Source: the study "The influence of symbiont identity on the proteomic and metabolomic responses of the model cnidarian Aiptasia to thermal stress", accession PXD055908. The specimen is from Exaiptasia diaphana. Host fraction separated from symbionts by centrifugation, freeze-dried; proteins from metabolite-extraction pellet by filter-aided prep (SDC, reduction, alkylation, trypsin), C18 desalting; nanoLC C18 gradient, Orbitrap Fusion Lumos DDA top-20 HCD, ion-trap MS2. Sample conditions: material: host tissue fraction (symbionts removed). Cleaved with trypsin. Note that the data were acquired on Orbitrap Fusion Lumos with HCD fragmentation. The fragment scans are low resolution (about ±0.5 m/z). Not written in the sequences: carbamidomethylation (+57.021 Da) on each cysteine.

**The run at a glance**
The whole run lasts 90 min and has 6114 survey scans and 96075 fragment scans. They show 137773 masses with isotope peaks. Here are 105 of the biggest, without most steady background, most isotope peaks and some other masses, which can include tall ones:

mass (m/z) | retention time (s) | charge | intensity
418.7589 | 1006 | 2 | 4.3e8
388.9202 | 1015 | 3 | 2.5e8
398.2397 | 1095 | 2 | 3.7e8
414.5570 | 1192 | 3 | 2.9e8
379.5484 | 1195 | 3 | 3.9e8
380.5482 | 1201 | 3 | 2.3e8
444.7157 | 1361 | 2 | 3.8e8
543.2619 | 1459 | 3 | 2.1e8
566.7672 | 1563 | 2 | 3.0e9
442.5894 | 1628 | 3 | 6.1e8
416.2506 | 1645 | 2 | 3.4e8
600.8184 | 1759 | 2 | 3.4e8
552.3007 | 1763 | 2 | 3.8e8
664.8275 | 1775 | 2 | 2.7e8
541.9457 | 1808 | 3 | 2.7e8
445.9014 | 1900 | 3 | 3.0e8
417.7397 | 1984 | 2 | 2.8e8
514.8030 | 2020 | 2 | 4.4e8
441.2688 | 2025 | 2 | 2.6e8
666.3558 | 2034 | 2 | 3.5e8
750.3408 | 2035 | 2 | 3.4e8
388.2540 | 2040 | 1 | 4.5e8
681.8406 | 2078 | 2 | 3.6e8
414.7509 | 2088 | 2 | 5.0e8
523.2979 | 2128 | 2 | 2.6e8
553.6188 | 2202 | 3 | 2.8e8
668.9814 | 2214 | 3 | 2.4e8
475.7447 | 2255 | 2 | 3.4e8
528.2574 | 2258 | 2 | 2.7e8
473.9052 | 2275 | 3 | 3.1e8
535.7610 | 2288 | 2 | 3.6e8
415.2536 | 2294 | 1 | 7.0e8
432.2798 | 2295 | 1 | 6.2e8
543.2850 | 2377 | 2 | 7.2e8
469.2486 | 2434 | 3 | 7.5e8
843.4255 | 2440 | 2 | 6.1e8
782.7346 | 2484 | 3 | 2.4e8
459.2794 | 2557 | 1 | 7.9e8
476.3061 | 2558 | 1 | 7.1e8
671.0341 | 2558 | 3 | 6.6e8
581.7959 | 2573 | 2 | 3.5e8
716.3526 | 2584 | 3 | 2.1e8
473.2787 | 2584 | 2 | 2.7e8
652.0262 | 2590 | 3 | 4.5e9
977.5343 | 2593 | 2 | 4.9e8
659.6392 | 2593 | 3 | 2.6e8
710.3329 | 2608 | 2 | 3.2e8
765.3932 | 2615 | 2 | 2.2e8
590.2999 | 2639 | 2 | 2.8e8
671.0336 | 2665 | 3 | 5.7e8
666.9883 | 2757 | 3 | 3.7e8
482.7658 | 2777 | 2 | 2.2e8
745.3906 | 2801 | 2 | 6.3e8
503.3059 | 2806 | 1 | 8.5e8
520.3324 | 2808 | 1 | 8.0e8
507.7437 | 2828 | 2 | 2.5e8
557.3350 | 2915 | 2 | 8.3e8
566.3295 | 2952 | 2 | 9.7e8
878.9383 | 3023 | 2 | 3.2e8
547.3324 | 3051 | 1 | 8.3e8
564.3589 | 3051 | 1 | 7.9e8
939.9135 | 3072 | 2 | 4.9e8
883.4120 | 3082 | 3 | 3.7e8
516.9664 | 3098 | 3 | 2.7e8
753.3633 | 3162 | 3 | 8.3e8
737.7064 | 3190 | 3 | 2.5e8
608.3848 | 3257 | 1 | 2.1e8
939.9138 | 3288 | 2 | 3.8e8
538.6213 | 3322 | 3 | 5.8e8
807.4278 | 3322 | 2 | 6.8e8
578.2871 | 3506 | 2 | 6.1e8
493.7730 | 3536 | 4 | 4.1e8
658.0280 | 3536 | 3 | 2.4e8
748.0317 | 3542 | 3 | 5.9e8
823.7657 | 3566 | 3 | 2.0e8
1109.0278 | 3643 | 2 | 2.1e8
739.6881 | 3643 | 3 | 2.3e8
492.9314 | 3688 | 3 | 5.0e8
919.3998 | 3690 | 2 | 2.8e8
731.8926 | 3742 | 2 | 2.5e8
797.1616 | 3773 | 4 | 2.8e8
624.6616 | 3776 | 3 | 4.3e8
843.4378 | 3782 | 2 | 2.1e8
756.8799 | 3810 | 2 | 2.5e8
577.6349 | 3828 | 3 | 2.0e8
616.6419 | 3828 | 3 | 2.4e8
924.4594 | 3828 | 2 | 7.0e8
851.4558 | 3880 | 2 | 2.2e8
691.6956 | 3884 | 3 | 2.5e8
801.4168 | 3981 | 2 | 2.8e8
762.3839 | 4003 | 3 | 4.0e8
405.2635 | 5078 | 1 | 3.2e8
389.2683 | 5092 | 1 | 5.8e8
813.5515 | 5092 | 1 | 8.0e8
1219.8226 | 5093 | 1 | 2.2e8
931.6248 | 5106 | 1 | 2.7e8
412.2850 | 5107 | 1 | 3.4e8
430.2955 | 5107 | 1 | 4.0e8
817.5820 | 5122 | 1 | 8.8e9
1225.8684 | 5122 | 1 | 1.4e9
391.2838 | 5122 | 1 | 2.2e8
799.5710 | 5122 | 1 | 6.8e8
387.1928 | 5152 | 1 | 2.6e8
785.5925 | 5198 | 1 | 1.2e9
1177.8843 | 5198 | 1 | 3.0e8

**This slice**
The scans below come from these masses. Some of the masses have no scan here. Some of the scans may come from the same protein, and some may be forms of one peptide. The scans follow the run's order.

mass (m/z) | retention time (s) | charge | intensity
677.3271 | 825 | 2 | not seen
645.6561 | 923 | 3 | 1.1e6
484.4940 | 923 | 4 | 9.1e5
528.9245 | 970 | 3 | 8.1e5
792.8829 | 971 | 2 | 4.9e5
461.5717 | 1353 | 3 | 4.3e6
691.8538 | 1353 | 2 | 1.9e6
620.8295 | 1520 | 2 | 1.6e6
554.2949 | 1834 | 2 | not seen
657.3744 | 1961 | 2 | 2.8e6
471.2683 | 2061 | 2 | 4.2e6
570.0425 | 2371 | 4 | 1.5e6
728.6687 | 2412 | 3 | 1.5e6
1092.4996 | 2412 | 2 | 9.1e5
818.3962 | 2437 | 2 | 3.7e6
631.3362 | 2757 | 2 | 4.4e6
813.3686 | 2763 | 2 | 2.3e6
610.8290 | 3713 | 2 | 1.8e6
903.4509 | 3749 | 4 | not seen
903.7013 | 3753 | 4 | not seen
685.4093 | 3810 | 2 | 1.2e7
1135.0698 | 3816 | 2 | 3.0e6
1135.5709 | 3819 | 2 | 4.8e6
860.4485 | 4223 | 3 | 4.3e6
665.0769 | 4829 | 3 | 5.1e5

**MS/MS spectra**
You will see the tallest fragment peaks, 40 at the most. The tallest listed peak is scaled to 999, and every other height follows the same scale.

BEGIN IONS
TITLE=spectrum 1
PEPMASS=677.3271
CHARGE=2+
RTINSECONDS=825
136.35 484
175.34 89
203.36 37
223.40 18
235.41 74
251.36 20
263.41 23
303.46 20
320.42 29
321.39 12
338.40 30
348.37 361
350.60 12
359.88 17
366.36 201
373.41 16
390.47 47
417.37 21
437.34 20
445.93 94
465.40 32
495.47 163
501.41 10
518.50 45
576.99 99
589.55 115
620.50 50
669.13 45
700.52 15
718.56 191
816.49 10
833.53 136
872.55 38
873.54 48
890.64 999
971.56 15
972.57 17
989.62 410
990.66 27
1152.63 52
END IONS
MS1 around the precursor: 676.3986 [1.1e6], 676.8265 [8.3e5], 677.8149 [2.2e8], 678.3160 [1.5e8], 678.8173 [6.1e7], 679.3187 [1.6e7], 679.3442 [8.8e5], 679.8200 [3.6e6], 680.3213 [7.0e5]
Possible peptides: not identified

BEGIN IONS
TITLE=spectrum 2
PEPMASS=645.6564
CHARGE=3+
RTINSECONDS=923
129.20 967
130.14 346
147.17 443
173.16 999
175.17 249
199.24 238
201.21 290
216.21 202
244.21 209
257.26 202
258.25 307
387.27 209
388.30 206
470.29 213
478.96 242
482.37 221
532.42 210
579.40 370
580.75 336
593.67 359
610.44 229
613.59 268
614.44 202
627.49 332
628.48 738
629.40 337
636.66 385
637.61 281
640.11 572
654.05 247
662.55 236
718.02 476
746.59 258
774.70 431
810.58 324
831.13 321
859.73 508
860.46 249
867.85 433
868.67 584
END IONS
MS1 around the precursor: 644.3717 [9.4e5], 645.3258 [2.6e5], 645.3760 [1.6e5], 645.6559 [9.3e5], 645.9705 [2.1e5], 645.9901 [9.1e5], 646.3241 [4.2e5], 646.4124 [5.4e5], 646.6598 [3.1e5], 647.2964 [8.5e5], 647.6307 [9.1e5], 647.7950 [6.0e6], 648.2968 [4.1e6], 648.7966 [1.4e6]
Possible peptides:
1. SLDKDNHEETHQLLQK (prob. 0.99)
From: Ras GTPase-activating-like protein IQGAP1 (A0A913Y8R9)
Ion assignments: 129.20 y1-H2O; 147.17 y1; 173.16 a2; 201.21 b2; 257.26 y2-H2O; 470.29 b8++; 478.96 b12+++; 579.40 y14+++; 640.11 prec-H2O+++; 654.05 b11++; 718.02 b12++; 746.59 y12++; 774.70 b13++; 810.58 y13++ or b7; 831.13 b14++; 867.85 y14++ or y7

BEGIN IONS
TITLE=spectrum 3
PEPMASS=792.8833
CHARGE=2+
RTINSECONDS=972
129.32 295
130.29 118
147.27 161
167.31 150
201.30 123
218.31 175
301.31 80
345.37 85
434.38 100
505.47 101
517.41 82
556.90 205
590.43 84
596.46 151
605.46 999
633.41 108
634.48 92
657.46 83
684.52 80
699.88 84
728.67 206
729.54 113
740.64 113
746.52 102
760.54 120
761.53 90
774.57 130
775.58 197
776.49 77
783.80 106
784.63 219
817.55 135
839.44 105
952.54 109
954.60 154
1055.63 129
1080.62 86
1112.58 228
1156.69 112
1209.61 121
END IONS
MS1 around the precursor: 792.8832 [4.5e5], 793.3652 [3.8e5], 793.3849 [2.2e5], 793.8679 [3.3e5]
Possible peptides:
1. DANQTTHALQASEAK (prob. 0.99)
From: Ras GTPase-activating-like protein IQGAP1 (A0A913Y8R9)
Ion assignments: 147.27 y1; 201.30 y2-NH3; 218.31 y2; 301.31 b3; 434.38 y4; 505.47 y5; 633.41 y6; 684.52 b13++; 699.88 y13++; 746.52 y7; 783.80 prec-H2O++; 817.55 y8; 839.44 b8; 952.54 b9; 954.60 y9; 1055.63 y10; 1080.62 b10; 1156.69 y11

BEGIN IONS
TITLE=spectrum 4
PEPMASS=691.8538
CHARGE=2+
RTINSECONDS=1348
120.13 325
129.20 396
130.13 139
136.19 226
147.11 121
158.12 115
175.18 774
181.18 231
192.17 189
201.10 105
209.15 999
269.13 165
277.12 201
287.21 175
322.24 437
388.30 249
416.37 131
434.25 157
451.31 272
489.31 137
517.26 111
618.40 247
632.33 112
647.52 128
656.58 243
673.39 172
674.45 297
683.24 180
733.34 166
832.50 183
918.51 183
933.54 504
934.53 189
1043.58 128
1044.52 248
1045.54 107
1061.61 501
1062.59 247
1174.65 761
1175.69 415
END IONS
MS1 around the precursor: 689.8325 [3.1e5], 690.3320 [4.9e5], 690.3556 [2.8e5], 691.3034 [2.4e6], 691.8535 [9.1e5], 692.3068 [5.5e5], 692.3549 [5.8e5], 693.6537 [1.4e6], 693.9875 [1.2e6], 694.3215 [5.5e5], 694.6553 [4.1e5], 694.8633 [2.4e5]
Possible peptides:
1. AHLQTVDESLGGR (prob. 0.99)
From: Ras GTPase-activating-like protein IQGAP1 (A0A913Y8R9)
Ion assignments: 158.12 y1-NH3; 175.18 y1; 181.18 a2; 192.17 b2-NH3; 209.15 b2; 322.24 b3; 489.31 y5; 618.40 y6; 632.33 b6-H2O; 647.52 y12-H2O++; 656.58 y12++; 683.24 prec-H2O++; 733.34 y7; 832.50 y8; 933.54 y9; 934.53 y9 13C; 1043.58 y10-H2O; 1044.52 y10-NH3; 1045.54 y10-NH3 13C; 1061.61 y10; 1062.59 y10 13C; 1174.65 y11; 1175.69 y11 13C

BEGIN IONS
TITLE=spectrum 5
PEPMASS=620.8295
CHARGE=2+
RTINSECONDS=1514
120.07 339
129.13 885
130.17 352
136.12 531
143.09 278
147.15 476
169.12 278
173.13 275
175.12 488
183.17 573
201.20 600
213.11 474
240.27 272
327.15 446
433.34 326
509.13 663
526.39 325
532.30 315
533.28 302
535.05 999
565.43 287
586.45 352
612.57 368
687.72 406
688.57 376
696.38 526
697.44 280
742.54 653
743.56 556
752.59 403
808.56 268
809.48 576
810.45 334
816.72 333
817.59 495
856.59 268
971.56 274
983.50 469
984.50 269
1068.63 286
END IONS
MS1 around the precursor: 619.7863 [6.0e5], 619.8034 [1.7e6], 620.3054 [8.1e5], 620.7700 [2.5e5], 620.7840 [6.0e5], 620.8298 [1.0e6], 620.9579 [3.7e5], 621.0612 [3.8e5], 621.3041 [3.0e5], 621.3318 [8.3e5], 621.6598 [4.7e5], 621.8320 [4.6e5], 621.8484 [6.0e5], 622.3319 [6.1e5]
Possible peptides:
1. ATPDNPLVANTK (prob. 0.99)
From: Nuclear autoantigenic sperm protein (A0A913X1M2)
Ion assignments: 129.13 y1-H2O; 147.15 y1; 173.13 b2; 433.34 y4; 532.30 y5; 535.05 y10++; 742.54 y7; 808.56 b8; 856.59 y8; 971.56 y9; 1068.63 y10

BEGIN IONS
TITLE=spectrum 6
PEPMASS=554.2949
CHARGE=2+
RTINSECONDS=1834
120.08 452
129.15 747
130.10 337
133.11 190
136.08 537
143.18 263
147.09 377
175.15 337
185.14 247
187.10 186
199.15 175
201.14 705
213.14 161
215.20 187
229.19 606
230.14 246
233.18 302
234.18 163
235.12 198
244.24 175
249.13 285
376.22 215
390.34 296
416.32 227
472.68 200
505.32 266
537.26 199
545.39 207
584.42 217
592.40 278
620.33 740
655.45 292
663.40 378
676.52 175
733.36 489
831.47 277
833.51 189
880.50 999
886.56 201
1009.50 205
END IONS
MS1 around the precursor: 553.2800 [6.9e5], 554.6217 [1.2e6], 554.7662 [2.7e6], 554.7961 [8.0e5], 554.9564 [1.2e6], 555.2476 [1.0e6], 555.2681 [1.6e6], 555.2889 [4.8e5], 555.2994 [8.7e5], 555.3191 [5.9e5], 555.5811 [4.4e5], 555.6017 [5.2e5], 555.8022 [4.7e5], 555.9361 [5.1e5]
Possible peptides:
1. YLDHFVSVK (prob. 0.70)
From: Ras GTPase-activating-like protein IQGAP1 (A0A913Y8R9), if the peptide is right
Ion assignments: 120.08 imm(F); 129.15 y1-H2O; 147.09 y1; 249.13 a2; 416.32 y7++; 545.39 prec-H2O++; 676.52 b5; 831.47 y7

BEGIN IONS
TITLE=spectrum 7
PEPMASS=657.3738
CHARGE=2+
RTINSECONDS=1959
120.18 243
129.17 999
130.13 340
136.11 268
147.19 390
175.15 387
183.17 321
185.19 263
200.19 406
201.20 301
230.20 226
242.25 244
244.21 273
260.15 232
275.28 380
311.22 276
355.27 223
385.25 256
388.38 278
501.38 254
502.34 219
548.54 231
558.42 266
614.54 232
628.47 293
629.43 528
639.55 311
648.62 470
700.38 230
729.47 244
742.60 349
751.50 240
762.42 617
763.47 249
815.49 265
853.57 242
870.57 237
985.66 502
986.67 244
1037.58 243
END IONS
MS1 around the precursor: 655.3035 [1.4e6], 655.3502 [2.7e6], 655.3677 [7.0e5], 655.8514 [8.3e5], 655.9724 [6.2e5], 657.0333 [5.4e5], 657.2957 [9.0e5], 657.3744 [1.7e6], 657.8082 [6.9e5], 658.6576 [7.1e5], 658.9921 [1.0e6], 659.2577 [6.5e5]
Possible peptides:
1. [+42.0106]-GTQDQGALLLKK (prob. 0.99)
From: E2 ubiquitin-conjugating enzyme (A0A913Y2P8)
Ion assignments: 129.17 y1-H2O; 147.19 y1; 183.17 b2-H2O; 275.28 y2; 311.22 b3-H2O; 388.38 y3; 501.38 y4; 548.54 y10-H2O++; 614.54 y5; 629.43 b6; 648.62 prec-H2O++; 700.38 b7; 742.60 y7; 853.57 y8-NH3; 870.57 y8; 985.66 y9; 986.67 y9 13C

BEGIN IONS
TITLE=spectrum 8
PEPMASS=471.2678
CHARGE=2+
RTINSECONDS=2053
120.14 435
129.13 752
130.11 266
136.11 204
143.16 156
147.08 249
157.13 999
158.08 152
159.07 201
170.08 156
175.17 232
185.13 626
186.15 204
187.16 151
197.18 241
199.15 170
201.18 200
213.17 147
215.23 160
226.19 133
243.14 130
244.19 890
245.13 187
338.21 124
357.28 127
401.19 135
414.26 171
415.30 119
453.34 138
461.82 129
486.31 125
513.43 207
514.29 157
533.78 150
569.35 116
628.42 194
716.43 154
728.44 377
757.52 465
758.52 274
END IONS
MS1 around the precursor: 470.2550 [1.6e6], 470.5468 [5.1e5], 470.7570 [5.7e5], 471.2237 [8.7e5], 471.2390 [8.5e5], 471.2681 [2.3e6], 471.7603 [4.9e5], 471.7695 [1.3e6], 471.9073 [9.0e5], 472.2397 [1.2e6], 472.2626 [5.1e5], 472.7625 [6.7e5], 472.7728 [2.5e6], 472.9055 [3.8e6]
Possible peptides:
1. ALEDVGLPK (prob. 0.99)
From: Ras GTPase-activating-like protein IQGAP1 (A0A913Y8R9)
Ion assignments: 129.13 y1-H2O; 147.08 y1; 157.13 a2; 185.13 b2; 226.19 y2-H2O; 244.19 y2; 357.28 y3; 401.19 a4; 414.26 y4; 513.43 y5; 628.42 y6; 757.52 y7; 758.52 y7 13C

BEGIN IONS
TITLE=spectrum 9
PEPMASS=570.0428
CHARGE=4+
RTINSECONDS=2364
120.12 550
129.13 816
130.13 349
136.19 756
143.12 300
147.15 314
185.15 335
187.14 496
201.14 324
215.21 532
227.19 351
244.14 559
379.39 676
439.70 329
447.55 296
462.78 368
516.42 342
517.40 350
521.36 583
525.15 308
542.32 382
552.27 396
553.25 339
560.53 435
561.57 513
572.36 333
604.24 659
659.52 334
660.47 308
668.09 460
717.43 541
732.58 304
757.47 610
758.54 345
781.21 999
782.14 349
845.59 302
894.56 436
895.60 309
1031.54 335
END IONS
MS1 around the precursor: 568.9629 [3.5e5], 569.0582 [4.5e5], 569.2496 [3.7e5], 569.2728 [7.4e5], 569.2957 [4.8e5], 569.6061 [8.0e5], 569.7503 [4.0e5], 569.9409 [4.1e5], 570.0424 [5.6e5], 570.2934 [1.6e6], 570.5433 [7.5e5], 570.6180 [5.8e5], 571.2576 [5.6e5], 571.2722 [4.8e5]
Possible peptides:
1. LPYDVEPEQALKHPEVQER (prob. 0.90)
From: Ras GTPase-activating-like protein IQGAP1 (A0A913Y8R9)
Ion assignments: 136.19 imm(Y); 379.39 y9+++ or y6++; 447.55 y7++; 604.24 y10++; 668.09 y11++; 717.43 b6; 732.58 y12++; 757.47 y6; 758.54 y6 13C; 781.21 y13++; 845.59 y14++; 894.56 y7; 895.60 y7 13C

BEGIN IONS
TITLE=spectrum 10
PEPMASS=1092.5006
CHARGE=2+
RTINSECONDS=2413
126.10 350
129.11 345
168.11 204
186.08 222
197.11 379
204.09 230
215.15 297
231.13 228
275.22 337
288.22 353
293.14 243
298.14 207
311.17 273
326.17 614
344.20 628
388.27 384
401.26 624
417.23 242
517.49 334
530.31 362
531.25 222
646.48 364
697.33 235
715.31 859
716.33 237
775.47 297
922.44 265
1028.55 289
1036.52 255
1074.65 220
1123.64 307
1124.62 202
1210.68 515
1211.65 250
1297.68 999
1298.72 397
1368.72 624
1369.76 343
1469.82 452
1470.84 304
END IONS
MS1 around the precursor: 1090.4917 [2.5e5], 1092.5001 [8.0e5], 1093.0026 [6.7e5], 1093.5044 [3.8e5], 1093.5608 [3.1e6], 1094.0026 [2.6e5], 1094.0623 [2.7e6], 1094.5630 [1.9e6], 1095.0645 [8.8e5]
Possible peptides:
1. [+42.0106]-ATEGENATASSSNFEEEIKK (prob. 0.99)
From: Nuclear autoantigenic sperm protein (A0A913X1M2)
Ion assignments: 129.11 y1-H2O; 197.11 b2-H2O; 215.15 b2; 275.22 y2; 326.17 b3-H2O; 344.20 b3; 388.27 y3; 401.26 b4; 517.49 y4; 530.31 b5; 646.48 y5; 697.33 b7-H2O; 715.31 b7; 716.33 b7 13C; 775.47 y6; 922.44 y7; 1036.52 y8; 1123.64 y9; 1124.62 y9 13C; 1210.68 y10; 1211.65 y10 13C; 1297.68 y11; 1298.72 y11 13C; 1368.72 y12; 1369.76 y12 13C; 1469.82 y13; 1470.84 y13 13C

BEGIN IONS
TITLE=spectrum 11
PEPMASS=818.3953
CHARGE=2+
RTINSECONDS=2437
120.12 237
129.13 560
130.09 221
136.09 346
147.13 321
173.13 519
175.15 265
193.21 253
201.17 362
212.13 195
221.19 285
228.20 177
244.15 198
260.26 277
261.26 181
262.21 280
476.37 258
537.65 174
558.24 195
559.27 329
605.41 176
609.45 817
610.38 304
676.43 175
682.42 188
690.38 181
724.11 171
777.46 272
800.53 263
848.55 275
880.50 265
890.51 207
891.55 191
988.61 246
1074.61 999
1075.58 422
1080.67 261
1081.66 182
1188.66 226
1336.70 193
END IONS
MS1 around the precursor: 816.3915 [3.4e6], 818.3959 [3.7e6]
Possible peptides:
1. GYLNNPEATAETIN[+0.9840]K (prob. 0.95)
From: 4-coumarate--CoA ligase (A0A913YB60)
Ion assignments: 129.13 y1-H2O; 136.09 imm(Y); 147.13 y1; 193.21 a2; 221.19 b2; 244.15 y2-H2O; 262.21 y2; 476.37 y4; 605.41 y5; 676.43 y6; 777.46 y7; 848.55 y8; 1074.61 y10; 1075.58 y10 13C; 1188.66 y11

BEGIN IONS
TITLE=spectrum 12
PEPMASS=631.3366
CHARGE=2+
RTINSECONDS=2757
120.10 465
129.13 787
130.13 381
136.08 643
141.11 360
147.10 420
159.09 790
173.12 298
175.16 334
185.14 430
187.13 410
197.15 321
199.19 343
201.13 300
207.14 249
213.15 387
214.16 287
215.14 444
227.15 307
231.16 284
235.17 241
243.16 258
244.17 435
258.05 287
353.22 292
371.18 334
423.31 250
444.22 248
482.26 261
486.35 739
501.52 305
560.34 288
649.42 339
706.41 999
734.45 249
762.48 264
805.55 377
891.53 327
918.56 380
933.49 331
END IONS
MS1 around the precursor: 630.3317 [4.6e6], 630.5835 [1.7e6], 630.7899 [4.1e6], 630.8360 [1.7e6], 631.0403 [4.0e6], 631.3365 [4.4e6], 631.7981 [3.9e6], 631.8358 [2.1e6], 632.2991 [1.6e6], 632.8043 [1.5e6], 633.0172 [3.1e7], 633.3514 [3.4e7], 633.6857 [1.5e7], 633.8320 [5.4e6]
Possible peptides:
1. ELQELYPEIK (prob. 0.99)
From: Nuclear autoantigenic sperm protein (A0A913X1M2)
Ion assignments: 129.13 y1-H2O; 136.08 imm(Y); 147.10 y1; 215.14 a2; 243.16 b2; 353.22 b3-H2O; 371.18 b3; 482.26 b4-H2O; 486.35 y4; 649.42 y5; 762.48 y6; 891.53 y7

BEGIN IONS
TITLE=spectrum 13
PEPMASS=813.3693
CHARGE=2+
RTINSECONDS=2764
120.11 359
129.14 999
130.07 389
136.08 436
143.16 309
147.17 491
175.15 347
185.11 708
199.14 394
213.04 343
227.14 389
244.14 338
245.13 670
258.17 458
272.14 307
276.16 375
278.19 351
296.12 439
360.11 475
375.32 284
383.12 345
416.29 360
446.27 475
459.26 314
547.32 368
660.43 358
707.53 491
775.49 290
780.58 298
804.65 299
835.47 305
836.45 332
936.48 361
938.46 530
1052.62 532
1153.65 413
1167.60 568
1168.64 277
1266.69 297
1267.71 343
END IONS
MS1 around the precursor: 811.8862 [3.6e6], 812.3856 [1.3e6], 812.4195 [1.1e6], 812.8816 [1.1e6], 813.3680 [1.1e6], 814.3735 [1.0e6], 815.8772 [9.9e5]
Possible peptides:
1. DPM[+15.9949]VDNYDLTAVEK (prob. 0.99)
From: 4-coumarate--CoA ligase (A0A913YB60)
Ion assignments: 129.14 y1-H2O; 136.08 imm(Y); 147.17 y1; 185.11 a2; 213.04 b2; 276.16 y2; 360.11 b3; 375.32 y3; 446.27 y4; 459.26 b4; 547.32 y5; 660.43 y6; 707.53 y12++; 775.49 y7; 804.65 prec-H2O++; 938.46 y8; 1052.62 y9; 1167.60 y10; 1168.64 y10 13C; 1266.69 y11

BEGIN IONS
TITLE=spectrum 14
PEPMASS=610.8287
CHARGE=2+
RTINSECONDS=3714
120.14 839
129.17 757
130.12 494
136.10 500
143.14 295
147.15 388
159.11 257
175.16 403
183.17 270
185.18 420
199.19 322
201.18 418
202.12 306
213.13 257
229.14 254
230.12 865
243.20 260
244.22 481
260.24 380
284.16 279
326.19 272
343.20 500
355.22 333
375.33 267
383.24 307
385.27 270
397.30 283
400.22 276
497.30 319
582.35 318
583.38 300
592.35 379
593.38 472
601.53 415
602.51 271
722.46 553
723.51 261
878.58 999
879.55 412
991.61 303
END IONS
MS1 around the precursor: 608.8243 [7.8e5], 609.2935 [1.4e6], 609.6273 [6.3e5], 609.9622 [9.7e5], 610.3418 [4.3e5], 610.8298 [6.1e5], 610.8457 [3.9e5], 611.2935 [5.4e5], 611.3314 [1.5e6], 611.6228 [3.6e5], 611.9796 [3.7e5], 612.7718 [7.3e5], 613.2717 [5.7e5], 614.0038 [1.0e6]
Possible peptides:
1. NDLGVLSFDLK (prob. 0.99)
From: Signal peptidase complex subunit 3 (A0A913XU24)
Ion assignments: 120.14 imm(F); 129.17 y1-H2O; 147.15 y1; 213.13 b2-NH3; 230.12 b2; 243.20 y2-NH3; 260.24 y2; 326.19 b3-NH3; 343.20 b3; 375.33 y3; 383.24 b4-NH3; 400.22 b4; 601.53 prec-H2O++; 722.46 y6; 723.51 y6 13C; 878.58 y8; 879.55 y8 13C; 991.61 y9

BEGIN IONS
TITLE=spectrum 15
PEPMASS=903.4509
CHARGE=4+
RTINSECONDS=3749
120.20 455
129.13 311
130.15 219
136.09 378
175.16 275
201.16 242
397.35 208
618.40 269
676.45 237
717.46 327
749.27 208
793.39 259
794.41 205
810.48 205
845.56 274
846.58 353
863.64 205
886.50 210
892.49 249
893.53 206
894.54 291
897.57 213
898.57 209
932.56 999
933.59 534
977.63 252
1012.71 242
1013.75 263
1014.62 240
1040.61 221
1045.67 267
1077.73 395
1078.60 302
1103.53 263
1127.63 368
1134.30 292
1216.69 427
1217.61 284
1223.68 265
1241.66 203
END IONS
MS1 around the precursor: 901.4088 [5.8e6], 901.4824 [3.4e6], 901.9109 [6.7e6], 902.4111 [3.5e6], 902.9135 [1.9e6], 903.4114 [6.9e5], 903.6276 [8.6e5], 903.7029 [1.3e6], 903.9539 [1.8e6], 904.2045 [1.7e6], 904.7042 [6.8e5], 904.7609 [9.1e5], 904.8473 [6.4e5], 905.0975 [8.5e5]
Possible peptides:
1. SPGSDKEIDIYDKYLTQAEIQGNISQVNDTIR (prob. 0.90)
From: Ras GTPase-activating-like protein IQGAP1 (A0A913Y8R9)
Ion assignments: 136.09 imm(Y); 175.16 y1; 618.40 y5; 717.46 y6; 845.56 y7; 932.56 y8; 933.59 y8 13C; 977.63 b17++; 1045.67 y9; 1077.73 b19++; 1134.30 b20++; 1216.69 y11; 1217.61 y11 13C

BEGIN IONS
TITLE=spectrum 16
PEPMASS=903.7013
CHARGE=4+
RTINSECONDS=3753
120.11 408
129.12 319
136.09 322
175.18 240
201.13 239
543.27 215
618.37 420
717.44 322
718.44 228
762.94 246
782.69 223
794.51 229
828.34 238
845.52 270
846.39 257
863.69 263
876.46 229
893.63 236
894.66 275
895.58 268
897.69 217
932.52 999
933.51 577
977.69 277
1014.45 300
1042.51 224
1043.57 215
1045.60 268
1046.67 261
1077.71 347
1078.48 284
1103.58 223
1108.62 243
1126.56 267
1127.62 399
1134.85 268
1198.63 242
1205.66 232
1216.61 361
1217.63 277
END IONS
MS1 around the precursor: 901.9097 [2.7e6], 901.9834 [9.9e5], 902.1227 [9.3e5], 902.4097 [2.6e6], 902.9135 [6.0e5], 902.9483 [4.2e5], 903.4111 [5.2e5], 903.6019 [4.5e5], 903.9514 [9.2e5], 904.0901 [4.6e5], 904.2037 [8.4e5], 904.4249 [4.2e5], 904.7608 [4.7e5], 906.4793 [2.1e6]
Possible peptides:
1. SPGSDKEIDIYDKYLTQAEIQGNISQVNDTIR selected as M+1 (prob. 0.90)
From: Ras GTPase-activating-like protein IQGAP1 (A0A913Y8R9)
Ion assignments: 136.09 imm(Y); 175.18 y1; 618.37 y5; 717.44 y6; 845.52 y7; 893.63 y16++; 932.52 y8; 933.51 y8 13C; 977.69 b17++; 1042.51 b10; 1045.60 y9; 1077.71 b19++; 1108.62 b30+++; 1205.66 b11; 1216.61 y11; 1217.63 y11 13C

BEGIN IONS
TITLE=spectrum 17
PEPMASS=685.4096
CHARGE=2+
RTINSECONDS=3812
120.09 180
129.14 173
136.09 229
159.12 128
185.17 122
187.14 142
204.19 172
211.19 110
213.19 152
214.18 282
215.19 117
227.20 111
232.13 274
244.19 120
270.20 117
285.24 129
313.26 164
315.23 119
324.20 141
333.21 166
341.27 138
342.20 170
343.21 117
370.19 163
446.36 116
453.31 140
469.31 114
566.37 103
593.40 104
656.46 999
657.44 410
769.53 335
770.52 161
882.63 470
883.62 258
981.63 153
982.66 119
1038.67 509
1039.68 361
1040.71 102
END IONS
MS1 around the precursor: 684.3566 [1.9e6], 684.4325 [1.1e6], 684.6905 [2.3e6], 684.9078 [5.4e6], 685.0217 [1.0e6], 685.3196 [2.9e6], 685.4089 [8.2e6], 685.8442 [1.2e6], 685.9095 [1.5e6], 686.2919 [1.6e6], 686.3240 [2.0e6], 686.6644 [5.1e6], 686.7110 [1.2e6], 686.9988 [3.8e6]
Possible peptides:
1. SGSVGVLLPLIEGK selected as M+1 (prob. 0.99)
From: 4-coumarate--CoA ligase (A0A913YB60)
Ion assignments: 129.14 y1-H2O; 187.14 y2-NH3; 204.19 y2; 214.18 b3-H2O; 232.13 b3; 313.26 b4-H2O; 315.23 y3-H2O; 333.21 y3; 370.19 b5-H2O; 446.36 y4; 469.31 b6-H2O; 656.46 y6; 657.44 y6 13C; 769.53 y7; 770.52 y7 13C; 882.63 y8; 883.62 y8 13C; 981.63 y9; 982.66 y9 13C; 1038.67 y10; 1039.68 y10 13C

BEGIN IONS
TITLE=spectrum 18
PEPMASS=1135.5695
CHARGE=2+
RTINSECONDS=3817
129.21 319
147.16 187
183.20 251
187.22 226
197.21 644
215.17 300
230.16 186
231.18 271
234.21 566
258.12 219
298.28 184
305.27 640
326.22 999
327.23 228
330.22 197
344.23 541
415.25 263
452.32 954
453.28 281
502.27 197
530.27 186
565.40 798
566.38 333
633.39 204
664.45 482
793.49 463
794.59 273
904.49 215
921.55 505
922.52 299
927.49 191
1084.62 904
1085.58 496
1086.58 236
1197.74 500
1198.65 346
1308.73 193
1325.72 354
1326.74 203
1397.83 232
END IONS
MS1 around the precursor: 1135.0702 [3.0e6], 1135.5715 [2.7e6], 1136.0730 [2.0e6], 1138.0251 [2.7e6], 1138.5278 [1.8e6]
Possible peptides:
1. LTEVDNSNAQLYQEVLFASK selected as M+1 (prob. 0.98)
From: Ras GTPase-activating-like protein IQGAP1 (A0A913Y8R9)
Ion assignments: 129.21 y1-H2O; 147.16 y1; 187.22 a2; 197.21 b2-H2O; 215.17 b2; 234.21 y2; 305.27 y3; 326.22 b3-H2O; 344.23 b3; 415.25 a4; 452.32 y4; 453.28 y4 13C; 530.27 a5; 565.40 y5; 566.38 y5 13C; 664.45 y6; 793.49 y7; 794.59 y7 13C; 904.49 y8-NH3; 921.55 y8; 922.52 y8 13C; 927.49 b9-NH3; 1084.62 y9; 1085.58 y9 13C; 1197.74 y10; 1198.65 y10 13C; 1308.73 y11-NH3; 1325.72 y11; 1326.74 y11 13C

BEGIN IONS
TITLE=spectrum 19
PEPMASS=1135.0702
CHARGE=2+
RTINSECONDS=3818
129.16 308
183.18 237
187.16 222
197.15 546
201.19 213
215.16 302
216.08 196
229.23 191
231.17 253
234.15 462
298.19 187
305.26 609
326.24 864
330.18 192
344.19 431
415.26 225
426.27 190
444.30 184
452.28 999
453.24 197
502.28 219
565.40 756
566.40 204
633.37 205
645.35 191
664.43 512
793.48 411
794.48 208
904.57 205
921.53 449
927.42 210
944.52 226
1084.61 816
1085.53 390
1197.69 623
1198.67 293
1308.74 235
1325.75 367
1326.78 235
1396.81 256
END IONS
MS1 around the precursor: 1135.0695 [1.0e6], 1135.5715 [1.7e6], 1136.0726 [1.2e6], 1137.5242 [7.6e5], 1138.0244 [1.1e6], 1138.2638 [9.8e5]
Possible peptides:
1. LTEVDNSNAQLYQEVLFASK (prob. 0.99)
From: Ras GTPase-activating-like protein IQGAP1 (A0A913Y8R9)
Ion assignments: 129.16 y1-H2O; 187.16 a2; 197.15 b2-H2O; 215.16 b2; 234.15 y2; 305.26 y3; 326.24 b3-H2O; 344.19 b3; 415.26 a4; 426.27 b4-NH3; 452.28 y4; 453.24 y4 13C; 565.40 y5; 566.40 y5 13C; 664.43 y6; 793.48 y7; 794.48 y7 13C; 904.57 y8-NH3; 921.53 y8; 927.42 b9-NH3; 944.52 b9; 1084.61 y9; 1085.53 y9 13C; 1197.69 y10; 1198.67 y10 13C; 1308.74 y11-NH3; 1325.75 y11; 1326.78 y11 13C; 1396.81 y12

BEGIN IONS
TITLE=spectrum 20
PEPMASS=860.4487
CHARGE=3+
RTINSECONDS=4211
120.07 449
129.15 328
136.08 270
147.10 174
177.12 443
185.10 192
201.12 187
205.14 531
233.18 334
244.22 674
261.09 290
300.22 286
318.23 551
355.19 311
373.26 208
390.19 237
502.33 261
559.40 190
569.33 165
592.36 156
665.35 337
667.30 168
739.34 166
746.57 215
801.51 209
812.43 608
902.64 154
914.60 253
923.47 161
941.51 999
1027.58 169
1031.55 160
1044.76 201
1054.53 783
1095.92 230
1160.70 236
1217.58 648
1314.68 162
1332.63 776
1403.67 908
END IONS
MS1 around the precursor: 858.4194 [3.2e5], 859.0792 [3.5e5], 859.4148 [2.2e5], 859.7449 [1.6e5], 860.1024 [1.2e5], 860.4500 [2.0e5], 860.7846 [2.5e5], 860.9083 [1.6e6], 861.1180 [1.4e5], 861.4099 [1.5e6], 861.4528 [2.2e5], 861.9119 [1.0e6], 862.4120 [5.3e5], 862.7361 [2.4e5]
Possible peptides:
1. M[+15.9949]LESQGLVTIKNDYQDIVNAIAK (prob. 0.60)
From: Ras GTPase-activating-like protein IQGAP1 (A0A913Y8R9), if the peptide is right
Ion assignments: 120.07 a1; 129.15 y1-H2O; 136.08 imm(Y); 147.10 y1; 201.12 y2-NH3; 233.18 a2; 261.09 b2; 390.19 b3; 569.33 y15+++; 746.57 y13++; 1095.92 y20++; 1217.58 b22++

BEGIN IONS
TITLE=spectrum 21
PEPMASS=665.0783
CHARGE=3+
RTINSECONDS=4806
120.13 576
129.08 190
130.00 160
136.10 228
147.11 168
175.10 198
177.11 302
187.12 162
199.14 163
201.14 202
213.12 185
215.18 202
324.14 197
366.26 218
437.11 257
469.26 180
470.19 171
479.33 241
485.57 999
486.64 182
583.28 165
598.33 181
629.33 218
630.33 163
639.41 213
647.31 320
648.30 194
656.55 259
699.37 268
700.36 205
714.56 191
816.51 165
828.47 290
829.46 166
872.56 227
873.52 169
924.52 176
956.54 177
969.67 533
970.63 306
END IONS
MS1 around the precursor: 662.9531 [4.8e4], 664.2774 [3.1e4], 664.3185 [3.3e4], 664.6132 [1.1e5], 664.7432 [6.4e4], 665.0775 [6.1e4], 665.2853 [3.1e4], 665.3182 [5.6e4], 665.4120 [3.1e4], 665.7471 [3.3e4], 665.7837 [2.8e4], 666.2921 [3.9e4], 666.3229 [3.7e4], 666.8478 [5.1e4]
Possible peptides:
1. EKLTELPIVPPLALFLAK selected as M+1 (prob. 0.65)
From: 4-coumarate--CoA ligase (A0A913YB60), if the peptide is right
Ion assignments: 120.13 imm(F); 129.08 y1-H2O; 147.11 y1; 201.14 y2-NH3; 437.11 y8++; 485.57 y9++; 714.56 b6; 872.56 y8; 924.52 b8; 969.67 y9; 970.63 y9 13C

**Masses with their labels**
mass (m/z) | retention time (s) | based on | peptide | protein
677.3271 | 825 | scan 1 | no label | -
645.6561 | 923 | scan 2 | SLDKDNHEETHQLLQK | Ras GTPase-activating-like protein IQGAP1 (A0A913Y8R9)
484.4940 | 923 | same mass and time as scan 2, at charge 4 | SLDKDNHEETHQLLQK | Ras GTPase-activating-like protein IQGAP1 (A0A913Y8R9)
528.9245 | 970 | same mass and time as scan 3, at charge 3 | DANQTTHALQASEAK | Ras GTPase-activating-like protein IQGAP1 (A0A913Y8R9)
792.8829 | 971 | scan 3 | DANQTTHALQASEAK | Ras GTPase-activating-like protein IQGAP1 (A0A913Y8R9)
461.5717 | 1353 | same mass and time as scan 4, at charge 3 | AHLQTVDESLGGR | Ras GTPase-activating-like protein IQGAP1 (A0A913Y8R9)
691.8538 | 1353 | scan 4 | AHLQTVDESLGGR | Ras GTPase-activating-like protein IQGAP1 (A0A913Y8R9)
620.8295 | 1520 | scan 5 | ATPDNPLVANTK | Nuclear autoantigenic sperm protein (A0A913X1M2)
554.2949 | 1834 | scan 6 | YLDHFVSVK (uncertain) | Ras GTPase-activating-like protein IQGAP1 (A0A913Y8R9), if the peptide is right
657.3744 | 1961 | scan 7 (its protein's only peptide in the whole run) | [+42.0106]-GTQDQGALLLKK | E2 ubiquitin-conjugating enzyme (A0A913Y2P8) (rests on one peptide)
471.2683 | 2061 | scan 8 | ALEDVGLPK | Ras GTPase-activating-like protein IQGAP1 (A0A913Y8R9)
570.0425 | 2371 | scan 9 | LPYDVEPEQALKHPEVQER | Ras GTPase-activating-like protein IQGAP1 (A0A913Y8R9)
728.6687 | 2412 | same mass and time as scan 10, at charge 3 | [+42.0106]-ATEGENATASSSNFEEEIKK | Nuclear autoantigenic sperm protein (A0A913X1M2)
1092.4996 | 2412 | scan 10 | [+42.0106]-ATEGENATASSSNFEEEIKK | Nuclear autoantigenic sperm protein (A0A913X1M2)
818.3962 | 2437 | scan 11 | GYLNNPEATAETIN[+0.9840]K | 4-coumarate--CoA ligase (A0A913YB60)
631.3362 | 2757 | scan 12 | ELQELYPEIK | Nuclear autoantigenic sperm protein (A0A913X1M2)
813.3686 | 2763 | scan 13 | DPM[+15.9949]VDNYDLTAVEK | 4-coumarate--CoA ligase (A0A913YB60)
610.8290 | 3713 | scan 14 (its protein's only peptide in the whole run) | NDLGVLSFDLK | Signal peptidase complex subunit 3 (A0A913XU24) (rests on one peptide)
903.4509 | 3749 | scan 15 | SPGSDKEIDIYDKYLTQAEIQGNISQVNDTIR | Ras GTPase-activating-like protein IQGAP1 (A0A913Y8R9)
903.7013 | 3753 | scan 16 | SPGSDKEIDIYDKYLTQAEIQGNISQVNDTIR selected as M+1 | Ras GTPase-activating-like protein IQGAP1 (A0A913Y8R9)
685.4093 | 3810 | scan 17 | SGSVGVLLPLIEGK selected as M+1 | 4-coumarate--CoA ligase (A0A913YB60)
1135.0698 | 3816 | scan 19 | LTEVDNSNAQLYQEVLFASK | Ras GTPase-activating-like protein IQGAP1 (A0A913Y8R9)
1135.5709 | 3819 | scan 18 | LTEVDNSNAQLYQEVLFASK selected as M+1 | Ras GTPase-activating-like protein IQGAP1 (A0A913Y8R9)
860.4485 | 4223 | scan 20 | M[+15.9949]LESQGLVTIKNDYQDIVNAIAK (uncertain) | Ras GTPase-activating-like protein IQGAP1 (A0A913Y8R9), if the peptide is right
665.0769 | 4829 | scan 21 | EKLTELPIVPPLALFLAK selected as M+1 (uncertain) | 4-coumarate--CoA ligase (A0A913YB60), if the peptide is right

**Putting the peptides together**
- Scans 2, 3, 4, 8, 9, 15, 16, 18 and 19: 7 peptides of Ras GTPase-activating-like protein IQGAP1 (A0A913Y8R9). These scans cover residues 127-135, 282-313, 416-431, 501-513, 573-607 and 1126-1144 of its 1675 residues. Scans 6 and 20 may belong here too.
- Scans 5, 10 and 12: 3 peptides of Nuclear autoantigenic sperm protein (A0A913X1M2). These scans cover residues 2-21, 427-438 and 442-451 of its 563 residues.
- Scans 11, 13 and 17: 3 peptides of 4-coumarate--CoA ligase (A0A913YB60). These scans cover residues 262-275, 326-339 and 367-381 of its 510 residues. Scan 21 may belong here too.